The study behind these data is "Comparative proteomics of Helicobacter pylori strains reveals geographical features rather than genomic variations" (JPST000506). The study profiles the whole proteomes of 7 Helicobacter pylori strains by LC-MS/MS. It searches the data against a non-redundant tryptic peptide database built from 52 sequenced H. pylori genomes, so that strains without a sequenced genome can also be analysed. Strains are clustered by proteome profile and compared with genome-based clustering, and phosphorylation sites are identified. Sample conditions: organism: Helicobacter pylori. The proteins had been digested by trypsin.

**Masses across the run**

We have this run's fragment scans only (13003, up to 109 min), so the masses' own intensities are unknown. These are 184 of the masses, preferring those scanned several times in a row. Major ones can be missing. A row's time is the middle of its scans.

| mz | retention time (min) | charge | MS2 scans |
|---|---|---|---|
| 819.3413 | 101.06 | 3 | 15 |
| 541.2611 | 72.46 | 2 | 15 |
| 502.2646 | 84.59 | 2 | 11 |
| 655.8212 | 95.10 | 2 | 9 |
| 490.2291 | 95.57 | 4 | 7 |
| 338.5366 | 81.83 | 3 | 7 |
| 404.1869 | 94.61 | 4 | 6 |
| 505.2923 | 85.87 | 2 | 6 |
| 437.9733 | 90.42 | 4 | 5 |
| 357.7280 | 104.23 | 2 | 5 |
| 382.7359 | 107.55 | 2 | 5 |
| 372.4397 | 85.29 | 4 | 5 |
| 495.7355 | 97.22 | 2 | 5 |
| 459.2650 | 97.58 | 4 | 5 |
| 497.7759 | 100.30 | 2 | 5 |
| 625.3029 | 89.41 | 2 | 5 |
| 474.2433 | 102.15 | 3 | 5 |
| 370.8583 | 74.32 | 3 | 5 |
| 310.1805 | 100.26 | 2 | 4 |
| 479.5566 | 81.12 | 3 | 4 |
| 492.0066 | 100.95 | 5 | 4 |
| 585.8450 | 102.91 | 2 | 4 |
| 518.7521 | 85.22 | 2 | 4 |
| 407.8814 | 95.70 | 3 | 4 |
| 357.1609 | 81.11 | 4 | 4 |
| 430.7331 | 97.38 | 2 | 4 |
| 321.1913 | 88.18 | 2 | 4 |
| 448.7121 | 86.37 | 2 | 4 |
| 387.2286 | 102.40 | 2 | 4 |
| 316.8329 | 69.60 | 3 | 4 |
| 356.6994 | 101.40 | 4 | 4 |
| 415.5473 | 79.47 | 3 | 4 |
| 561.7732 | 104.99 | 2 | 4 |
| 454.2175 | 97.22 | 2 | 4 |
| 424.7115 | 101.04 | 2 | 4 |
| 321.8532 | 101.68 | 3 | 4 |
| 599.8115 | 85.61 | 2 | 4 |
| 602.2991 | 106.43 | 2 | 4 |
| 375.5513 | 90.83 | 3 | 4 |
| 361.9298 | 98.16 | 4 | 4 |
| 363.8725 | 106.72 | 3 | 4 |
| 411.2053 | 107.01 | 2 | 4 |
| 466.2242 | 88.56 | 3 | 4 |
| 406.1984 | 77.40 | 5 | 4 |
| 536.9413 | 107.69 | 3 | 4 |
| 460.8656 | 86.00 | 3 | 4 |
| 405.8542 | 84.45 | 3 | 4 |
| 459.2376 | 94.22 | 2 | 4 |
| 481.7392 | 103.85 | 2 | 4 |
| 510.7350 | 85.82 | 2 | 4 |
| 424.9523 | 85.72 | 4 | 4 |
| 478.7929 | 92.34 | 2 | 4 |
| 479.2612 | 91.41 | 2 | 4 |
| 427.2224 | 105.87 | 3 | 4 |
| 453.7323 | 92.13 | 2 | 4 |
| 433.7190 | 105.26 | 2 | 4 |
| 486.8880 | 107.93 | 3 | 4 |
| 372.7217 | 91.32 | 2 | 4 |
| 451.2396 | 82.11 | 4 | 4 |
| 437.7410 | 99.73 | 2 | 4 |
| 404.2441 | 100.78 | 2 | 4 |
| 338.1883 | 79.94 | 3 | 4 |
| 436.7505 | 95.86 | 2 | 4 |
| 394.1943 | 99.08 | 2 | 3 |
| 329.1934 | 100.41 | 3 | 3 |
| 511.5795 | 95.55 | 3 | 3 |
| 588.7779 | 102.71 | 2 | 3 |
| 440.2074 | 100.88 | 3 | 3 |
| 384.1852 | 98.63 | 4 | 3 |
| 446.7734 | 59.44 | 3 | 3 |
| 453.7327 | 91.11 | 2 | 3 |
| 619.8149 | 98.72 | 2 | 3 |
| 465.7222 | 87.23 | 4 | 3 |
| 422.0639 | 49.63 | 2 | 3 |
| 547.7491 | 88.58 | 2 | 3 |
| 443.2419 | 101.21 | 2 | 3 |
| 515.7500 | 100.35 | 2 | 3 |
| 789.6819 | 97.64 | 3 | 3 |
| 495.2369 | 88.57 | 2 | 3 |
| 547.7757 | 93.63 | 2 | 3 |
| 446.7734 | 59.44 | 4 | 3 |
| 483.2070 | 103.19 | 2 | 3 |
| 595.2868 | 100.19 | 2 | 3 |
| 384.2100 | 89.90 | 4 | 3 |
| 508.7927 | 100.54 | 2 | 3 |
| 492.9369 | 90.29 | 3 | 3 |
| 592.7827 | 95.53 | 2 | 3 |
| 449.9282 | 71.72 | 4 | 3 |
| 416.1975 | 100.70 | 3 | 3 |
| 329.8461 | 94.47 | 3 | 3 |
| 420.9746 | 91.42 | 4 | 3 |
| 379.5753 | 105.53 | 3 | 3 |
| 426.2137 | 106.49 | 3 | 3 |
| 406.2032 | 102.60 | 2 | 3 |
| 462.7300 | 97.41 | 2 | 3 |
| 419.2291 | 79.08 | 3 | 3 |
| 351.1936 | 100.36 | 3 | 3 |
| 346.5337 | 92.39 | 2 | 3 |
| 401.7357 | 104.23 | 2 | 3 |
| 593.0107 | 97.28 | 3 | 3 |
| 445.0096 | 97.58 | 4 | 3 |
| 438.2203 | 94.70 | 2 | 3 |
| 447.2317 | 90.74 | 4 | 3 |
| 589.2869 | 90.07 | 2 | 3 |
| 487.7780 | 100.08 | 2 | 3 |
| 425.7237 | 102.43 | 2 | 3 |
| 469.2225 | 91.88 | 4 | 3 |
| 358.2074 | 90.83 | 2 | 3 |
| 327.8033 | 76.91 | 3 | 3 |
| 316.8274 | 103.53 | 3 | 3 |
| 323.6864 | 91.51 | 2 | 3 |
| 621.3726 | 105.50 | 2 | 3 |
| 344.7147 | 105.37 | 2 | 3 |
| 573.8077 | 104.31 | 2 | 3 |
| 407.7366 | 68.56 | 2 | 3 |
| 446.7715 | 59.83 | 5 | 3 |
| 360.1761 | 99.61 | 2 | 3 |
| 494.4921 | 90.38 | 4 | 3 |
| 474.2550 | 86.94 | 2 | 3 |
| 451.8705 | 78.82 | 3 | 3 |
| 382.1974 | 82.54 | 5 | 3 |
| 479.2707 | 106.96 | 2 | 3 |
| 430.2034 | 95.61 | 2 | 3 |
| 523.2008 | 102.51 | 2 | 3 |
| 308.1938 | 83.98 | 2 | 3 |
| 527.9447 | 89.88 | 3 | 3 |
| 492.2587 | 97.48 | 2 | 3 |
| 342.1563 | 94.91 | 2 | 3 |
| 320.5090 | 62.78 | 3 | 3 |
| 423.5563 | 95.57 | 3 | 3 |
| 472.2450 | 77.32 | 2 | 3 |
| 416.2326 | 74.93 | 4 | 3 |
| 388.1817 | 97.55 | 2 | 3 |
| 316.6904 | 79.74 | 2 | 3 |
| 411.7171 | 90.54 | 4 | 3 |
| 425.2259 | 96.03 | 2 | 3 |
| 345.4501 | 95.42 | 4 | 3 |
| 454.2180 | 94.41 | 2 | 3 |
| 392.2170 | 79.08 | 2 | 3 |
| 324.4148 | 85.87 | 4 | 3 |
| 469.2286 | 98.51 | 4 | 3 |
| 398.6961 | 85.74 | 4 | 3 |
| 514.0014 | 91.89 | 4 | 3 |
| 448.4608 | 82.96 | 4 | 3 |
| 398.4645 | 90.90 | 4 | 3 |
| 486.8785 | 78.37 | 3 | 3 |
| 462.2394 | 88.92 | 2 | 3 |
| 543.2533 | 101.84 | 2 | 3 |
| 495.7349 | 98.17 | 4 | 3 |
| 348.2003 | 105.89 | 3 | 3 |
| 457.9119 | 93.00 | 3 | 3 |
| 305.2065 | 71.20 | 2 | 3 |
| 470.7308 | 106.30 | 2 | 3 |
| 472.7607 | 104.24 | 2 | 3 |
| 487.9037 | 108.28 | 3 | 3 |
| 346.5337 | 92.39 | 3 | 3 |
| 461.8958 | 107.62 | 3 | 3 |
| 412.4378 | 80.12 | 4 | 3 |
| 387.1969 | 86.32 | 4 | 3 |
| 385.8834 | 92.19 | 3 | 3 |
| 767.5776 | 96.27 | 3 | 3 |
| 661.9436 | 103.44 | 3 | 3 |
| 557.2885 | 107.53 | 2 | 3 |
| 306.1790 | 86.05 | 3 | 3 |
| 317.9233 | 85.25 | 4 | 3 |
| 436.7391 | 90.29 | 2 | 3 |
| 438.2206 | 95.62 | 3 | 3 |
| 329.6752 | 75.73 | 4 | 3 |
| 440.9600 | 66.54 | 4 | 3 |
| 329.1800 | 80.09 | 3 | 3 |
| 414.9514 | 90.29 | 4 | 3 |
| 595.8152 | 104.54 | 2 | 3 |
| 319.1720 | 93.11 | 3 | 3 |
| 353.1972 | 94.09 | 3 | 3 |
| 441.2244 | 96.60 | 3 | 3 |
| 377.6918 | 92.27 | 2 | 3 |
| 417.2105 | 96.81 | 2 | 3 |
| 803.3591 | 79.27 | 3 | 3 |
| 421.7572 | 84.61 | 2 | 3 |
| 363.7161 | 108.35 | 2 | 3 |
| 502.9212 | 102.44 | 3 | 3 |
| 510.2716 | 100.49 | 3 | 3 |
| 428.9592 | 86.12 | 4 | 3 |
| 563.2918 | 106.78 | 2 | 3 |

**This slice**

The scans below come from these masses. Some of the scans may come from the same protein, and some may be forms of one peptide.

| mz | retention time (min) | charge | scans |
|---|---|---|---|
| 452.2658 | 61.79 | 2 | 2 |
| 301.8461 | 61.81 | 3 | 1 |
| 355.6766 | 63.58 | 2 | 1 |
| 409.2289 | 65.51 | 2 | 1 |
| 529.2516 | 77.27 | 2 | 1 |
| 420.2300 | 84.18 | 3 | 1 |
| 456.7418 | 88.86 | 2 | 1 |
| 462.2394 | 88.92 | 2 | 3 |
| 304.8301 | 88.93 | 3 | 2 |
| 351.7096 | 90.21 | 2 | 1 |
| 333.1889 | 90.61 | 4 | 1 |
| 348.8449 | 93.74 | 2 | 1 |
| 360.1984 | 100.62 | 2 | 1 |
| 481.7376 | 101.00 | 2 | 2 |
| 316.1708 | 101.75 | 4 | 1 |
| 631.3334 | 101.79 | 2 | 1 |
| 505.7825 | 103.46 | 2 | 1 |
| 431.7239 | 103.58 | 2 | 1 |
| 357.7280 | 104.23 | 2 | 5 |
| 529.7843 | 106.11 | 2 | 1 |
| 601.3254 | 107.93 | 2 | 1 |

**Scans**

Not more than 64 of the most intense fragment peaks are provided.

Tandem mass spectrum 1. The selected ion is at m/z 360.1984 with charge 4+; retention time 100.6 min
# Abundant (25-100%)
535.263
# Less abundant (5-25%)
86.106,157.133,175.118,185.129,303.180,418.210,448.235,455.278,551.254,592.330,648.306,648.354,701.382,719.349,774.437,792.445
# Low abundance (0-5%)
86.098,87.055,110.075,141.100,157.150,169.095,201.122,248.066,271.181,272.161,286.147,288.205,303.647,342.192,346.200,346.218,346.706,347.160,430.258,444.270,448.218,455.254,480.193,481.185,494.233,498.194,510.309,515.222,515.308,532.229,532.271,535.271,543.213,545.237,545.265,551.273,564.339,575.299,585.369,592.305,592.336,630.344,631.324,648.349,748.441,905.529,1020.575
Assignments: 175.118 -> y1 +R | 303.180 -> y2 +Q | 418.210 -> y3 +D | 455.278 -> b4 | 592.330 -> b5 +H | 346.200 -> b6++ +V | 792.445 -> b7 +T | 905.529 -> b8 +I | 286.147 -> y2-NH3 | 515.222 -> y4-NH3 | 575.299 -> b5-NH3 | 774.437 -> b7-H2O | 444.270 -> b8-H2O++ | 564.339 -> a5 | 86.098 -> immonium L/I | 87.055 -> immonium N
Proposed sequence: RALNHVTINDQR at M+1, very strong, 99%
From: Lipid A 1-phosphatase (lpxE, A0A7K1NZ52)

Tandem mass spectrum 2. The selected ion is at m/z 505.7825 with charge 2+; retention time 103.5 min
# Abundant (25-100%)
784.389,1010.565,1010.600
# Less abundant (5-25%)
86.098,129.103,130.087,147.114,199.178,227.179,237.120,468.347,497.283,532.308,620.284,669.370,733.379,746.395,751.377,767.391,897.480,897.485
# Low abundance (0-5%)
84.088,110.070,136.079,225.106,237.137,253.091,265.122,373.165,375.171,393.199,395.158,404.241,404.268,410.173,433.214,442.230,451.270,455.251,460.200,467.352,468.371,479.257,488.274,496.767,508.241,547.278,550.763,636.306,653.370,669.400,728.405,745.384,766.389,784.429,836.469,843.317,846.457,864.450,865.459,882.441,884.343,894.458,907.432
Assignments: 147.114 -> y1 +K | 532.308 -> y5 | 669.370 -> y6 +H | 784.389 -> y7 +D | 897.480 -> y8 +L | 227.179 -> b2 +LL | 479.257 -> b4 +DH | 751.377 -> b7 +QGS | 864.450 -> b8 +L | 129.103 -> y1-H2O | 130.087 -> y1-NH3 | 766.389 -> y7-H2O | 846.457 -> b8-H2O | 199.178 -> a2 | 451.270 -> a4 | 836.469 -> a8 | 1010.565 -> precursor | 86.098 -> immonium L/I | 110.070 -> immonium H
Proposed sequence: LLDHQGSLK, very strong, 99%
From: ABC transporter permease (HK440_00315, A0AAE7AQY8)

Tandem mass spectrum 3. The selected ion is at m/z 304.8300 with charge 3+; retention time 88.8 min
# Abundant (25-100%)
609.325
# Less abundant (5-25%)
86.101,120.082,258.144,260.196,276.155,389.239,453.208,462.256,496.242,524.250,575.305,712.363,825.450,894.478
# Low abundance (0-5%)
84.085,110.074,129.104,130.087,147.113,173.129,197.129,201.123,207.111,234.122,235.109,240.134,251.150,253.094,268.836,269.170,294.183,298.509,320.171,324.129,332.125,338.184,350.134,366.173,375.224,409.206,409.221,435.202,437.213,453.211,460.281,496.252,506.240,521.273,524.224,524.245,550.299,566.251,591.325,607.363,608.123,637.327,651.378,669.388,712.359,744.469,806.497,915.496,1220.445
Assignments: 147.113 -> y1 +K | 276.155 -> y2 +E | 389.239 -> y3 +I | 460.281 -> y4 +A | 575.305 -> y5 +D | 712.363 -> y6 +H | 825.450 -> y7 +L | 201.123 -> b2 +SL | 338.184 -> b3 +H | 453.208 -> b4 +D | 524.245 -> b5 +A | 637.327 -> b6 +I | 129.104 -> y1-H2O | 130.087 -> y1-NH3 | 258.144 -> y2-H2O | 320.171 -> b3-H2O | 435.202 -> b4-H2O | 506.240 -> b5-H2O | 173.129 -> a2 | 496.252 -> a5 | 324.129 -> int. HDA | 437.213 -> int. LHDA | 110.074 -> immonium H
Proposed sequence: SLHDAIEK, very strong, 99%
From: Ni/Fe hydrogenase (BIZ48_03020, A0A1Q9J9Y9)

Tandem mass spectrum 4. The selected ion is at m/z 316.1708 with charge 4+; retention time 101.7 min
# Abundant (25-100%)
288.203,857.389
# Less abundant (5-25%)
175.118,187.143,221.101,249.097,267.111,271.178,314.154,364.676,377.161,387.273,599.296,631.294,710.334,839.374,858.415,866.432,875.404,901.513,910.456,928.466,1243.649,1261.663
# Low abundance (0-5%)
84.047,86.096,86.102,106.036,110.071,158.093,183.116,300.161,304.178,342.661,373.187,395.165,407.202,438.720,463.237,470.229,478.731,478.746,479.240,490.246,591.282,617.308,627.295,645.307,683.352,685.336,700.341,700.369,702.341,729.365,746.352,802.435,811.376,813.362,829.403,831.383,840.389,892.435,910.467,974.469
Assignments: 175.118 -> y1 +R | 288.203 -> y2 +L | 387.273 -> y3 +V | 267.111 -> b2 +EH | 395.165 -> b3 +Q | 645.307 -> b5 +IH | 746.352 -> b6 +T | 875.404 -> b7 +E | 974.469 -> b8 +V | 158.093 -> y1-NH3 | 271.178 -> y2-NH3 | 249.097 -> b2-H2O | 377.161 -> b3-H2O | 490.246 -> b4-H2O | 627.295 -> b5-H2O | 314.154 -> b5-H2O++ | 364.676 -> b6-H2O++ | 857.389 -> b7-H2O | 478.731 -> b8-H2O++ | 1261.663 -> precursor | 86.096 -> immonium L/I | 110.071 -> immonium H
Proposed sequence: EHQIHTEVLR, very strong, 99%
From: S-adenosylmethionine:tRNA ribosyltransferase-isomerase (queA, A0AAE7PIL4)

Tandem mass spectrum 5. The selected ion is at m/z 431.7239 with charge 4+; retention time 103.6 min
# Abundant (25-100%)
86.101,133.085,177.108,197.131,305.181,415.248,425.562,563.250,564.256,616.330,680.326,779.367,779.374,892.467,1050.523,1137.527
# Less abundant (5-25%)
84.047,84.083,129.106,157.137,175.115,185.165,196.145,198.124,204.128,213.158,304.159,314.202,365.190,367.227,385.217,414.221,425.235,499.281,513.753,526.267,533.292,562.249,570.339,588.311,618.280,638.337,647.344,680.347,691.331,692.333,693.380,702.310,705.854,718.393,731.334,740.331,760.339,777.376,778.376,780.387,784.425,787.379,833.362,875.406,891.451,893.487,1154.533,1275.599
Assignments: 305.181 -> y3 +TGK | 533.292 -> y5 +LD | 647.344 -> y6 +N | 513.753 -> y9++ +NQH | 1154.533 -> y10 +Q | 213.158 -> b2 +IV | 499.281 -> b5 +ATN | 1137.527 -> y10-NH3 | 367.227 -> b4-H2O | 780.387 -> b15-H2O++ | 185.165 -> a2
Proposed sequence: IVATNAQNQHNLDTGK, weak, 60%

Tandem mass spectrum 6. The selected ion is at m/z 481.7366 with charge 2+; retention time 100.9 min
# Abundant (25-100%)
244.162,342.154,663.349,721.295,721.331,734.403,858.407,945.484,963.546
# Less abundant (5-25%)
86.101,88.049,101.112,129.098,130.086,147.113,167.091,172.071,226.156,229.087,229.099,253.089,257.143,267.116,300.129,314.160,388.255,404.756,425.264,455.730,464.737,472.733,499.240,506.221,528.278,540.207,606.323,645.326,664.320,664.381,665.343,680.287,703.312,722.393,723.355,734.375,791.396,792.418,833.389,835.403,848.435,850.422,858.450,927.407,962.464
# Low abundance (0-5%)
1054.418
Assignments: 147.113 -> y1 +K | 388.255 -> y3 +LQ | 606.323 -> y5 +AM(ox) | 663.349 -> y6 +G | 734.375 -> y7 +A | 791.396 -> y8 +G | 848.435 -> y9 +G | 172.071 -> b2 +NG | 300.129 -> b4 +GA | 130.086 -> y1-NH3 | 472.733 -> precursor-H2O++ | 962.464 -> precursor
Proposed sequence: NGGAGAM(ox)LQK, strong, 85% / NGGAGSMLQK, very weak, 5%
The evidence is split between these peptides.

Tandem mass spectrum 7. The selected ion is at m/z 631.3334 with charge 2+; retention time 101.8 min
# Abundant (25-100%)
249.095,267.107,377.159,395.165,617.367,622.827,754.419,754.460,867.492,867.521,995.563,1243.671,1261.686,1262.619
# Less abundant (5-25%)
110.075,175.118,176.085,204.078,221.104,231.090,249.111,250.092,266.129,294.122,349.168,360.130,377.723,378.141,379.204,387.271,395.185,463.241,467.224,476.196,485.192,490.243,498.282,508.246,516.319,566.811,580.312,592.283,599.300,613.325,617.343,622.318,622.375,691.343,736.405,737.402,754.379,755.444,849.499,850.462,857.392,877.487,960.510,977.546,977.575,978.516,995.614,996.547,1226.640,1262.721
The same neutral mass as scan 4, at another charge and at about the same time. Recurring here: that scan's b2, b3, y1 and y3.
Assignments: 175.118 -> y1 +R | 387.271 -> y3 +VL | 516.319 -> y4 +E | 617.367 -> y5 +T | 754.419 -> y6 +H | 867.492 -> y7 +I | 995.563 -> y8 +Q | 498.282 -> y8++ | 566.811 -> y9++ +H | 267.107 -> b2 +EH | 395.165 -> b3 +Q | 508.246 -> b4 +I | 736.405 -> y6-H2O | 737.402 -> y6-NH3 | 849.499 -> y7-H2O | 850.462 -> y7-NH3 | 977.546 -> y8-H2O | 978.516 -> y8-NH3 | 249.095 -> b2-H2O | 377.159 -> b3-H2O | 378.141 -> b3-NH3 | 490.243 -> b4-H2O | 857.392 -> b7-H2O | 622.318 -> precursor-H2O++ | 622.827 -> precursor-NH3++ | 467.224 -> int. HTEV
Proposed sequence: EHQIHTEVLR, very strong, 99%
From: S-adenosylmethionine:tRNA ribosyltransferase-isomerase (queA, A0AAE7PIL4)

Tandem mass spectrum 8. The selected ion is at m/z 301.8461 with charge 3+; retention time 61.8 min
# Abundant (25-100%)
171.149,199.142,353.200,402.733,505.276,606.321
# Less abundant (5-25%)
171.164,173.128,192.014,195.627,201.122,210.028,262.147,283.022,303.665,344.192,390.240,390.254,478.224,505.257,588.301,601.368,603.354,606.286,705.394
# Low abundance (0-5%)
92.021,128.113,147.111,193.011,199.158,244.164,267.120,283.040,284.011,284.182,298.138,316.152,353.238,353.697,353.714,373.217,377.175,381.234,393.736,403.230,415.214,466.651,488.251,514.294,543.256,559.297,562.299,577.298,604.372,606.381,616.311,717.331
Assignments: 147.111 -> y1 +K | 390.240 -> y3 +SR | 195.627 -> y3++ | 505.276 -> y4 +D | 606.321 -> y5 +T | 303.665 -> y5++ | 705.394 -> y6 +V | 353.200 -> y6++ | 402.733 -> y7++ +V | 199.142 -> b2 +VV | 514.294 -> b5 +VTD | 373.217 -> y3-NH3 | 488.251 -> y4-NH3 | 588.301 -> y5-H2O | 344.192 -> y6-H2O++ | 171.149 -> a2 | 173.128 -> int. VT-CO | 201.122 -> int. VT | 316.152 -> int. VTD
Proposed sequence: VVVTDSRK, very strong, 99%
From: Small ribosomal subunit protein bS16 (rpsP, P56023)

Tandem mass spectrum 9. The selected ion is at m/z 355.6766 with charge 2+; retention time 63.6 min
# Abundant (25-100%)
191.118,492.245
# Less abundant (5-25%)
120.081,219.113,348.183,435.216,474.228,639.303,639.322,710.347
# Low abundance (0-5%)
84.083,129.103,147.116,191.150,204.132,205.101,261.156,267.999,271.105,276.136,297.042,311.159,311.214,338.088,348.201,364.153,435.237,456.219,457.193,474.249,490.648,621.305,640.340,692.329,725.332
Assignments: 204.132 -> y2 +GK | 261.156 -> y3 +G | 348.183 -> y4 +S | 435.216 -> y5 +S | 492.245 -> y6 +G | 639.303 -> y7 +F | 219.113 -> b2 +AF | 276.136 -> b3 +G | 129.103 -> y1-H2O | 474.228 -> y6-H2O | 621.305 -> y7-H2O | 191.118 -> a2 | 710.347 -> precursor | 120.081 -> immonium F
Proposed sequence: AFGSSGGK, very strong, 99%
From: NAD(P)H-dependent oxidoreductase (F7218_07480, A0A5M8VN75)

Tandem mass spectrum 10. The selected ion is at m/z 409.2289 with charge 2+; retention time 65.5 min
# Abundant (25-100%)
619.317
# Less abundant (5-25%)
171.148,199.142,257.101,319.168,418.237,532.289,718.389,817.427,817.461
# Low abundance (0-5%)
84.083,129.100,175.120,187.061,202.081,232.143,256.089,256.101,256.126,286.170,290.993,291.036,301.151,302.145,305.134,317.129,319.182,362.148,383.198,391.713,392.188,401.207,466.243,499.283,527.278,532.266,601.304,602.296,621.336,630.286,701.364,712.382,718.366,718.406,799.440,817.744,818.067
Assignments: 175.120 -> y1 +R | 232.143 -> y2 +G | 319.168 -> y3 +S | 418.237 -> y4 +V | 532.289 -> y5 +N | 619.317 -> y6 +S | 718.389 -> y7 +V | 199.142 -> b2 +VV | 499.283 -> b5 +SNV | 302.145 -> y3-NH3 | 401.207 -> y4-NH3 | 601.304 -> y6-H2O | 602.296 -> y6-NH3 | 301.151 -> y6-H2O++ | 701.364 -> y7-NH3 | 383.198 -> b4-NH3 | 171.148 -> a2 | 202.081 -> int. SN
Proposed sequence: VVSNVSGR, very strong, 99%
From: histidine kinase (F7218_05885, A0A7K1P1L9)

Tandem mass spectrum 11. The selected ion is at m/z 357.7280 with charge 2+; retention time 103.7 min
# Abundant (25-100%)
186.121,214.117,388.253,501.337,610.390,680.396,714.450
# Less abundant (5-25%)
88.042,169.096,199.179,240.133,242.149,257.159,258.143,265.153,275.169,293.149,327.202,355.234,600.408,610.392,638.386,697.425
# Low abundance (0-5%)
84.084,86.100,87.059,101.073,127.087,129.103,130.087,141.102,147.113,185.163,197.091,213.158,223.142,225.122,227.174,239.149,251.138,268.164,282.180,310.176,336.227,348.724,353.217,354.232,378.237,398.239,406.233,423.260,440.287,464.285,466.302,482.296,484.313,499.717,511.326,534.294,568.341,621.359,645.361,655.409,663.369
Assignments: 147.113 -> y1 +K | 388.253 -> y4 +GAI | 501.337 -> y5 +L | 600.408 -> y6 +V | 214.117 -> b2 +NV | 327.202 -> b3 +L | 568.341 -> b6 +GAI | 129.103 -> y1-H2O | 130.087 -> y1-NH3 | 484.313 -> y5-NH3 | 197.091 -> b2-NH3 | 310.176 -> b3-NH3 | 186.121 -> a2 | 348.724 -> precursor-H2O++ | 714.450 -> precursor | 185.163 -> int. VL-CO | 213.158 -> int. VL | 242.149 -> int. LGA | 355.234 -> int. LGAI
Proposed sequence: NVLGAIK, weak, 40%
From: L-serine dehydratase (sdaA, P56072), if the peptide is right

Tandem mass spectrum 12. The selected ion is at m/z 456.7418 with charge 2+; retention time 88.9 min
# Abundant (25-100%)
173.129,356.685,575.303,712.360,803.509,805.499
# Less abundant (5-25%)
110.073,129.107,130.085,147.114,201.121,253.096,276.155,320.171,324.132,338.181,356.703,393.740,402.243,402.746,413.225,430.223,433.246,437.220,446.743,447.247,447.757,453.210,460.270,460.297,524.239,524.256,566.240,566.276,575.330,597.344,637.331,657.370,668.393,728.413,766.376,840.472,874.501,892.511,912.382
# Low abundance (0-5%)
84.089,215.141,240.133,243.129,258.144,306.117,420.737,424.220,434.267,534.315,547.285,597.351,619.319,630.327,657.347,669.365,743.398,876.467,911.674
Same neutral mass as scan 3, at another charge and at about the same time. Shared peaks include scan 3's b4, b5, b6, y1, y2, y4, y5 and y6.
Assignments: 147.114 -> y1 +K | 276.155 -> y2 +E | 460.270 -> y4 +AI | 575.303 -> y5 +D | 712.360 -> y6 +H | 356.685 -> y6++ | 413.225 -> y7++ +L | 201.121 -> b2 +SL | 338.181 -> b3 +H | 453.210 -> b4 +D | 524.239 -> b5 +A | 637.331 -> b6 +I | 766.376 -> b7 +E | 130.085 -> y1-NH3 | 258.144 -> y2-H2O | 320.171 -> b3-H2O | 619.319 -> b6-H2O | 173.129 -> a2 | 253.096 -> int. HD | 324.132 -> int. HDA | 110.073 -> immonium H
Proposed sequence: SLHDAIEK, very strong, 99%
From: Ni/Fe hydrogenase (BIZ48_03020, A0A1Q9J9Y9)

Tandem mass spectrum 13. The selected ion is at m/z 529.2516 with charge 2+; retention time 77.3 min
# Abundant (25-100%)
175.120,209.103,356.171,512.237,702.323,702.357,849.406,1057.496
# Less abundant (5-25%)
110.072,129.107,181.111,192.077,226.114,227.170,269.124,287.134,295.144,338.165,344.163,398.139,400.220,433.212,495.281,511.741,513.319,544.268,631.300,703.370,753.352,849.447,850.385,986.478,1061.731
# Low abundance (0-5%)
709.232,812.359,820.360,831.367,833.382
Assignments: 175.120 -> y1 +R | 544.268 -> y4 +TMH | 631.300 -> y5 +S | 702.323 -> y6 +A | 849.406 -> y7 +F | 986.478 -> y8 +H | 209.103 -> b2 +AH | 356.171 -> b3 +F | 338.165 -> b3-H2O | 181.111 -> a2 | 1057.496 -> precursor | 110.072 -> immonium H
Proposed sequence: AHFASTMHR, very strong, 99%
From: Outer membrane protein (BB406_03575, A0AAE5NYF9)

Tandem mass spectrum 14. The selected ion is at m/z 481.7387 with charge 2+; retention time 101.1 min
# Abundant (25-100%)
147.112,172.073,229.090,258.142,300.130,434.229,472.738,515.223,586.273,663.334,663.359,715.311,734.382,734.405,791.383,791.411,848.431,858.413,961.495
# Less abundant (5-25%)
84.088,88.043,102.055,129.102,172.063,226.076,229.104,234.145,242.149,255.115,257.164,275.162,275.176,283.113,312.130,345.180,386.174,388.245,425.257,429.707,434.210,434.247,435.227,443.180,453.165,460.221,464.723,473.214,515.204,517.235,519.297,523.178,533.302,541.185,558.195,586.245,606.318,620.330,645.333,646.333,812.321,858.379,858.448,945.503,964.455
Assignments: 147.112 -> y1 +K | 275.176 -> y2 +Q | 519.297 -> y4 +ML | 606.318 -> y5 +S | 663.359 -> y6 +G | 734.382 -> y7 +A | 791.411 -> y8 +G | 848.431 -> y9 +G | 172.073 -> b2 +NG | 229.090 -> b3 +G | 300.130 -> b4 +A | 129.102 -> y1-H2O | 258.142 -> y2-NH3 | 645.333 -> y6-H2O | 646.333 -> y6-NH3 | 558.195 -> b7-NH3 | 472.738 -> precursor-H2O++ | 460.221 -> int. SMLQ
Proposed sequence: NGGAGSMLQK, very strong, 98%
From: Outer membrane protein (BB406_03575, A0AAE5NYF9)

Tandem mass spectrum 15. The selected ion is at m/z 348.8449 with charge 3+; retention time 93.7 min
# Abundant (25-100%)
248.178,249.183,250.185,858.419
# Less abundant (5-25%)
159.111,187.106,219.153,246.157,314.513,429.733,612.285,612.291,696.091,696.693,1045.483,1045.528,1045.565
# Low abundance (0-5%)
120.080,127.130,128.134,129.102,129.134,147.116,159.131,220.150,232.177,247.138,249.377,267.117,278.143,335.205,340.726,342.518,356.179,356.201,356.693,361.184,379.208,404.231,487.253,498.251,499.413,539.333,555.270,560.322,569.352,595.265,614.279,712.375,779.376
Assignments: 246.157 -> y2 +AR | 361.184 -> y3 +D | 555.270 -> y4 +H(cam) | 612.285 -> y5 +G | 356.179 -> y6++ +V | 858.419 -> y7 +F | 187.106 -> b2 +SV | 595.265 -> y5-NH3 | 159.111 -> a2 | 120.080 -> immonium F
Proposed sequence: SVFVGH(cam)DAR, moderate, 75%
From: Phosphomannomutase/phosphoglucomutase (F7209_05190, A0ABD6HJ45), if the peptide is right

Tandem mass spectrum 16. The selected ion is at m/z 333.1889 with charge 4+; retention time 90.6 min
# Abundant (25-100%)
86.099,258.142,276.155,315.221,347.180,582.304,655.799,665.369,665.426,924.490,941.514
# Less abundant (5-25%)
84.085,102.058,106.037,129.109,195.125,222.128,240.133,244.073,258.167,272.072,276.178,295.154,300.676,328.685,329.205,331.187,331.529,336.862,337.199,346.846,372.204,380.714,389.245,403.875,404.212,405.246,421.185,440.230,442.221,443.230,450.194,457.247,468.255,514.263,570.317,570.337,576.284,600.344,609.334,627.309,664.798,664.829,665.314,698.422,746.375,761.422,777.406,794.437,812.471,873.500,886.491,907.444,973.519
Assignments: 276.155 -> y2 +EK | 389.245 -> y3 +L | 195.125 -> y3++ | 380.714 -> y6++ +KNE | 873.500 -> y7 +I | 457.247 -> b4 | 570.317 -> b5 +I | 698.422 -> b6 +K | 812.471 -> b7 +N | 941.514 -> b8 +E | 258.142 -> y2-H2O | 372.204 -> y6-NH3++ | 794.437 -> b7-H2O | 924.490 -> b8-NH3 | 328.685 -> precursor-H2O++++ | 86.099 -> immonium L/I
Proposed sequence: KAQEIKNELEK, strong, 85%
From: DNA topoisomerase 1 (topA, P55991)

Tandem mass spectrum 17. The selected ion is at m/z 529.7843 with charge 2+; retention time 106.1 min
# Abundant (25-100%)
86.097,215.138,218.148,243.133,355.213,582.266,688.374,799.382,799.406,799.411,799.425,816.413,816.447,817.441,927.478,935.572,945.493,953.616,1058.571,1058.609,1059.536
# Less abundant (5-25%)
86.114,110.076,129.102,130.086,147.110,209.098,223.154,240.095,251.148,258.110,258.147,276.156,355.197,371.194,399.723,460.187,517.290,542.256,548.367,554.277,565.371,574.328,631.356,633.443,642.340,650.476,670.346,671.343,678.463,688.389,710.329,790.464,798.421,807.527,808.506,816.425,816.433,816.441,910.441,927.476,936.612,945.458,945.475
Assignments: 218.148 -> y2 +AK | 355.213 -> y3 +H | 631.356 -> y5 +YI | 688.374 -> y6 +G | 816.433 -> y7 +Q | 945.475 -> y8 +E | 243.133 -> b2 +IE | 371.194 -> b3 +Q | 129.102 -> y1-H2O | 130.086 -> y1-NH3 | 671.343 -> y6-NH3 | 799.411 -> y7-NH3 | 927.476 -> y8-H2O | 215.138 -> a2 | 86.097 -> immonium L/I
Proposed sequence: IEQGYIHAK, very strong, 99%
From: UDP-N-acetylglucosamine 1-carboxyvinyltransferase (murA, P56189)

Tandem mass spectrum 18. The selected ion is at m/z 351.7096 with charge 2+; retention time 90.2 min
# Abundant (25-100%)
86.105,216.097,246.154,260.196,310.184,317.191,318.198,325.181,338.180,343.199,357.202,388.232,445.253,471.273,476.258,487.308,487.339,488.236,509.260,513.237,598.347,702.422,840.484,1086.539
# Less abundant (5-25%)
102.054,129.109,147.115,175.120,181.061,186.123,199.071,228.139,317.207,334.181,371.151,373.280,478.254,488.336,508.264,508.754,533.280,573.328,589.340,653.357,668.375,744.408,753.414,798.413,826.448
Assignments: nothing assigned
Proposed sequence: no peptide assigned

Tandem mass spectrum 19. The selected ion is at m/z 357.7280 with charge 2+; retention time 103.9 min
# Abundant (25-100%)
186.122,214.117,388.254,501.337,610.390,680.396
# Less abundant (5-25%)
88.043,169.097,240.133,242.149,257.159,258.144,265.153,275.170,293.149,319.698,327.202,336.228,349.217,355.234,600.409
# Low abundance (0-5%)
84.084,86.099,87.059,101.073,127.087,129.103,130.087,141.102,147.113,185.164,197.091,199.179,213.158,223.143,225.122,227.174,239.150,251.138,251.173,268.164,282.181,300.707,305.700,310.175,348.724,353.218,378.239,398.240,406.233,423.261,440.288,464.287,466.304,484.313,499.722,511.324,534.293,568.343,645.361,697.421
Assignments: 147.113 -> y1 +K | 388.254 -> y4 +GAI | 501.337 -> y5 +L | 251.173 -> y5++ | 600.409 -> y6 +V | 300.707 -> y6++ | 214.117 -> b2 +NV | 327.202 -> b3 +L | 568.343 -> b6 +GAI | 129.103 -> y1-H2O | 130.087 -> y1-NH3 | 484.313 -> y5-NH3 | 197.091 -> b2-NH3 | 310.175 -> b3-NH3 | 186.122 -> a2 | 348.724 -> precursor-H2O++ | 349.217 -> precursor-NH3++ | 185.164 -> int. VL-CO | 213.158 -> int. VL | 242.149 -> int. LGA | 355.234 -> int. LGAI
Proposed sequence: NVLGAIK, very weak, 30%
From: L-serine dehydratase (sdaA, P56072), if the peptide is right

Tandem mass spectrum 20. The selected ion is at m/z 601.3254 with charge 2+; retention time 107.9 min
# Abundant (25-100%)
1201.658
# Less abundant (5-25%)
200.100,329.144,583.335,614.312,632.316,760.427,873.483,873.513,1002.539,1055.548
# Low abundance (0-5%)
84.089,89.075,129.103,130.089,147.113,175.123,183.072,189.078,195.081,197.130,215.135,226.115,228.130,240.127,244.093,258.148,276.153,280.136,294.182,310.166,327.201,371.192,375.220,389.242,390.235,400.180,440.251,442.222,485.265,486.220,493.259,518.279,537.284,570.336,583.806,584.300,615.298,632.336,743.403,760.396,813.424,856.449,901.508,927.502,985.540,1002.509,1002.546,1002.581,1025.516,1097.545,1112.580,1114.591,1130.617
Compared with scan 16, the neutral mass is about 128.09 Da lighter. Shared peaks include scan 16's y2, y3 and y7. Shifted by that mass: that scan's b5 to 442.222 (b4 here), b6 to 570.336 (b5 here), b8 to 813.424 (b7 here).
Assignments: 147.113 -> y1 +K | 276.153 -> y2 +E | 389.242 -> y3 +L | 518.279 -> y4 +E | 632.316 -> y5 +N | 760.427 -> y6 +K | 873.513 -> y7 +I | 1002.546 -> y8 +E | 1130.617 -> y9 +Q | 200.100 -> b2 +AQ | 329.144 -> b3 +E | 442.222 -> b4 +I | 570.336 -> b5 +K | 813.424 -> b7 +NE | 1055.548 -> b9 +LE | 129.103 -> y1-H2O | 258.148 -> y2-H2O | 614.312 -> y5-H2O | 615.298 -> y5-NH3 | 743.403 -> y6-NH3 | 493.259 -> y8-NH3++ | 1112.580 -> y9-H2O | 371.192 -> int. QEI | 486.220 -> int. NELE
Proposed sequence: AQEIKNELEK, very strong, 99%
From: DNA topoisomerase 1 (topA, P55991)

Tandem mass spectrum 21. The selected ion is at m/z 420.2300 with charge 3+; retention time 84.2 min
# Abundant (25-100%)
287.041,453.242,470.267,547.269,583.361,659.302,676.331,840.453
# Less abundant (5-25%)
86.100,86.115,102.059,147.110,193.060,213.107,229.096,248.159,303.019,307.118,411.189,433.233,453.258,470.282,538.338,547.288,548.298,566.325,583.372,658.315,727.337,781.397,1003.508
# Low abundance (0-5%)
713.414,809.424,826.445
Assignments: 147.110 -> y1 +K | 248.159 -> y2 +T | 433.233 -> y4 +NA | 547.288 -> y5 +N | 676.331 -> y6 +E | 470.267 -> b4 | 583.361 -> b5 +L | 826.445 -> b7 +EN | 658.315 -> y6-H2O | 659.302 -> y6-NH3 | 453.242 -> b4-NH3 | 566.325 -> b5-NH3 | 809.424 -> b7-NH3
Proposed sequence: KLNNLENNATK, very strong, 99%
From: Ferrochelatase (hemH, A0A4Y4SKQ3)

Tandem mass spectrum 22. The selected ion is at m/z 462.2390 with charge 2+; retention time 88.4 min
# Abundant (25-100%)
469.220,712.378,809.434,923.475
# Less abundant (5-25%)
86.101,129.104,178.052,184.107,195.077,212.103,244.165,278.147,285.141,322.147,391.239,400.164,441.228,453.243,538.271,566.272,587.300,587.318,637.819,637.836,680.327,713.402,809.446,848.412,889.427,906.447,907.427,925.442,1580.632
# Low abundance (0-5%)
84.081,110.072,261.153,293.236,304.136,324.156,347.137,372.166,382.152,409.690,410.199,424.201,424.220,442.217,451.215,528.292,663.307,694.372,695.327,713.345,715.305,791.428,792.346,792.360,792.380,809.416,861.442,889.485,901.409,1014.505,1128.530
Assignments: 244.165 -> y2 +PK | 391.239 -> y3 +F | 528.292 -> y4 +H | 712.378 -> y6 +PS | 809.434 -> y7 +P | 212.103 -> b2 +NP | 680.327 -> b6 | 129.104 -> y1-H2O | 694.372 -> y6-H2O | 791.428 -> y7-H2O | 195.077 -> b2-NH3 | 184.107 -> a2 | 453.243 -> precursor-H2O++ | 923.475 -> precursor | 372.166 -> int. SHF | 469.220 -> int. PSHF | 566.272 -> int. PPSHF | 84.081 -> immonium K-NH3 | 110.072 -> immonium H
Proposed sequence: NPPSHFPK, very strong, 98%
From: Phosphomannomutase/phosphoglucomutase (F7209_05190, A0ABD6HJ45)

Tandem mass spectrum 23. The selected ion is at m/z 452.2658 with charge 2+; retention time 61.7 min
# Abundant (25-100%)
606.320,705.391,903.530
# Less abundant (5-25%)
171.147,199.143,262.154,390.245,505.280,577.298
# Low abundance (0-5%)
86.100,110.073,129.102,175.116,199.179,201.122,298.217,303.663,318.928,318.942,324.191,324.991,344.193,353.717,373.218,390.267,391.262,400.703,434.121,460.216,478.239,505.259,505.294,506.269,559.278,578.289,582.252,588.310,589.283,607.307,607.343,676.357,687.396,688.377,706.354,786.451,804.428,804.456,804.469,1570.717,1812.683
Same neutral mass as scan 8, at another charge and at about the same time. Recurring here: that scan's b2, y3, y4, y5, y5++ and y6.
Assignments: 390.245 -> y3 +SRK | 505.280 -> y4 +D | 606.320 -> y5 +T | 303.663 -> y5++ | 705.391 -> y6 +V | 804.456 -> y7 +V | 199.143 -> b2 +VV | 298.217 -> b3 +V | 129.102 -> y1-H2O | 373.218 -> y3-NH3 | 588.310 -> y5-H2O | 589.283 -> y5-NH3 | 344.193 -> y6-H2O++ | 786.451 -> y7-H2O | 171.147 -> a2 | 903.530 -> precursor | 201.122 -> int. VT | 460.216 -> int. TDSR
Proposed sequence: VVVTDSRK, very strong, 99%
From: Small ribosomal subunit protein bS16 (rpsP, P56023)

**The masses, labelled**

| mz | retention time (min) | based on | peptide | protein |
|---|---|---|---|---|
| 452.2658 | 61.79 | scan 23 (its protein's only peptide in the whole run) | VVVTDSRK | rpsP (rests on one peptide) |
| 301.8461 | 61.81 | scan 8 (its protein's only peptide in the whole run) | VVVTDSRK | rpsP (rests on one peptide) |
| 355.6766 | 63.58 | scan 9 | AFGSSGGK | NAD(P)H-dependent oxidoreductase (A0A5M8VN75) |
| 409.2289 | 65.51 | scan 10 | VVSNVSGR | histidine kinase (A0A7K1P1L9) |
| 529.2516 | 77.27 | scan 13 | AHFASTMHR | Outer membrane protein (A0AAE5NYF9) |
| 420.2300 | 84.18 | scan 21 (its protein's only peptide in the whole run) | KLNNLENNATK | hemH (rests on one peptide) |
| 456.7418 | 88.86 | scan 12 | SLHDAIEK | Ni/Fe hydrogenase (A0A1Q9J9Y9) |
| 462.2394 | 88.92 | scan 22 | NPPSHFPK | Phosphomannomutase/phosphoglucomutase (A0ABD6HJ45) |
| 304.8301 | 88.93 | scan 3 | SLHDAIEK | Ni/Fe hydrogenase (A0A1Q9J9Y9) |
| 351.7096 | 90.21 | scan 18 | unlabelled | - |
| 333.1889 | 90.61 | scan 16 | KAQEIKNELEK | topA |
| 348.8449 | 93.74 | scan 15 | SVFVGH(cam)DAR (uncertain) | Phosphomannomutase/phosphoglucomutase (A0ABD6HJ45), if the peptide is right |
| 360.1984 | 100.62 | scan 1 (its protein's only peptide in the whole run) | RALNHVTINDQR at M+1 | lpxE (rests on one peptide) |
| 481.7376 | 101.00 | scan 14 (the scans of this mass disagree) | NGGAGSMLQK | Outer membrane protein (A0AAE5NYF9) |
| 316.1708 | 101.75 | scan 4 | EHQIHTEVLR | queA |
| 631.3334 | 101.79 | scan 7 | EHQIHTEVLR | queA |
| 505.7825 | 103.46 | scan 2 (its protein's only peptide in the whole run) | LLDHQGSLK | ABC transporter permease (A0AAE7AQY8) (rests on one peptide) |
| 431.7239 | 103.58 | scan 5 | IVATNAQNQHNLDTGK (uncertain) | - |
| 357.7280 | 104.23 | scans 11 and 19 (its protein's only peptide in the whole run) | NVLGAIK (only a guess) | sdaA, if the peptide is right (rests on one peptide) |
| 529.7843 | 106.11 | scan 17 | IEQGYIHAK | murA |
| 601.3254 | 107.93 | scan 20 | AQEIKNELEK | topA |

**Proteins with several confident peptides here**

- Scans 13 and 14: 2 peptides of Outer membrane protein (BB406_03575, A0AAE5NYF9). These scans cover residues 245-254 and 413-421 of its 471 residues.
- Scans 16 and 20: 2 peptides of DNA topoisomerase 1 (topA, P55991). These scans cover residues 223-233 of its 736 residues.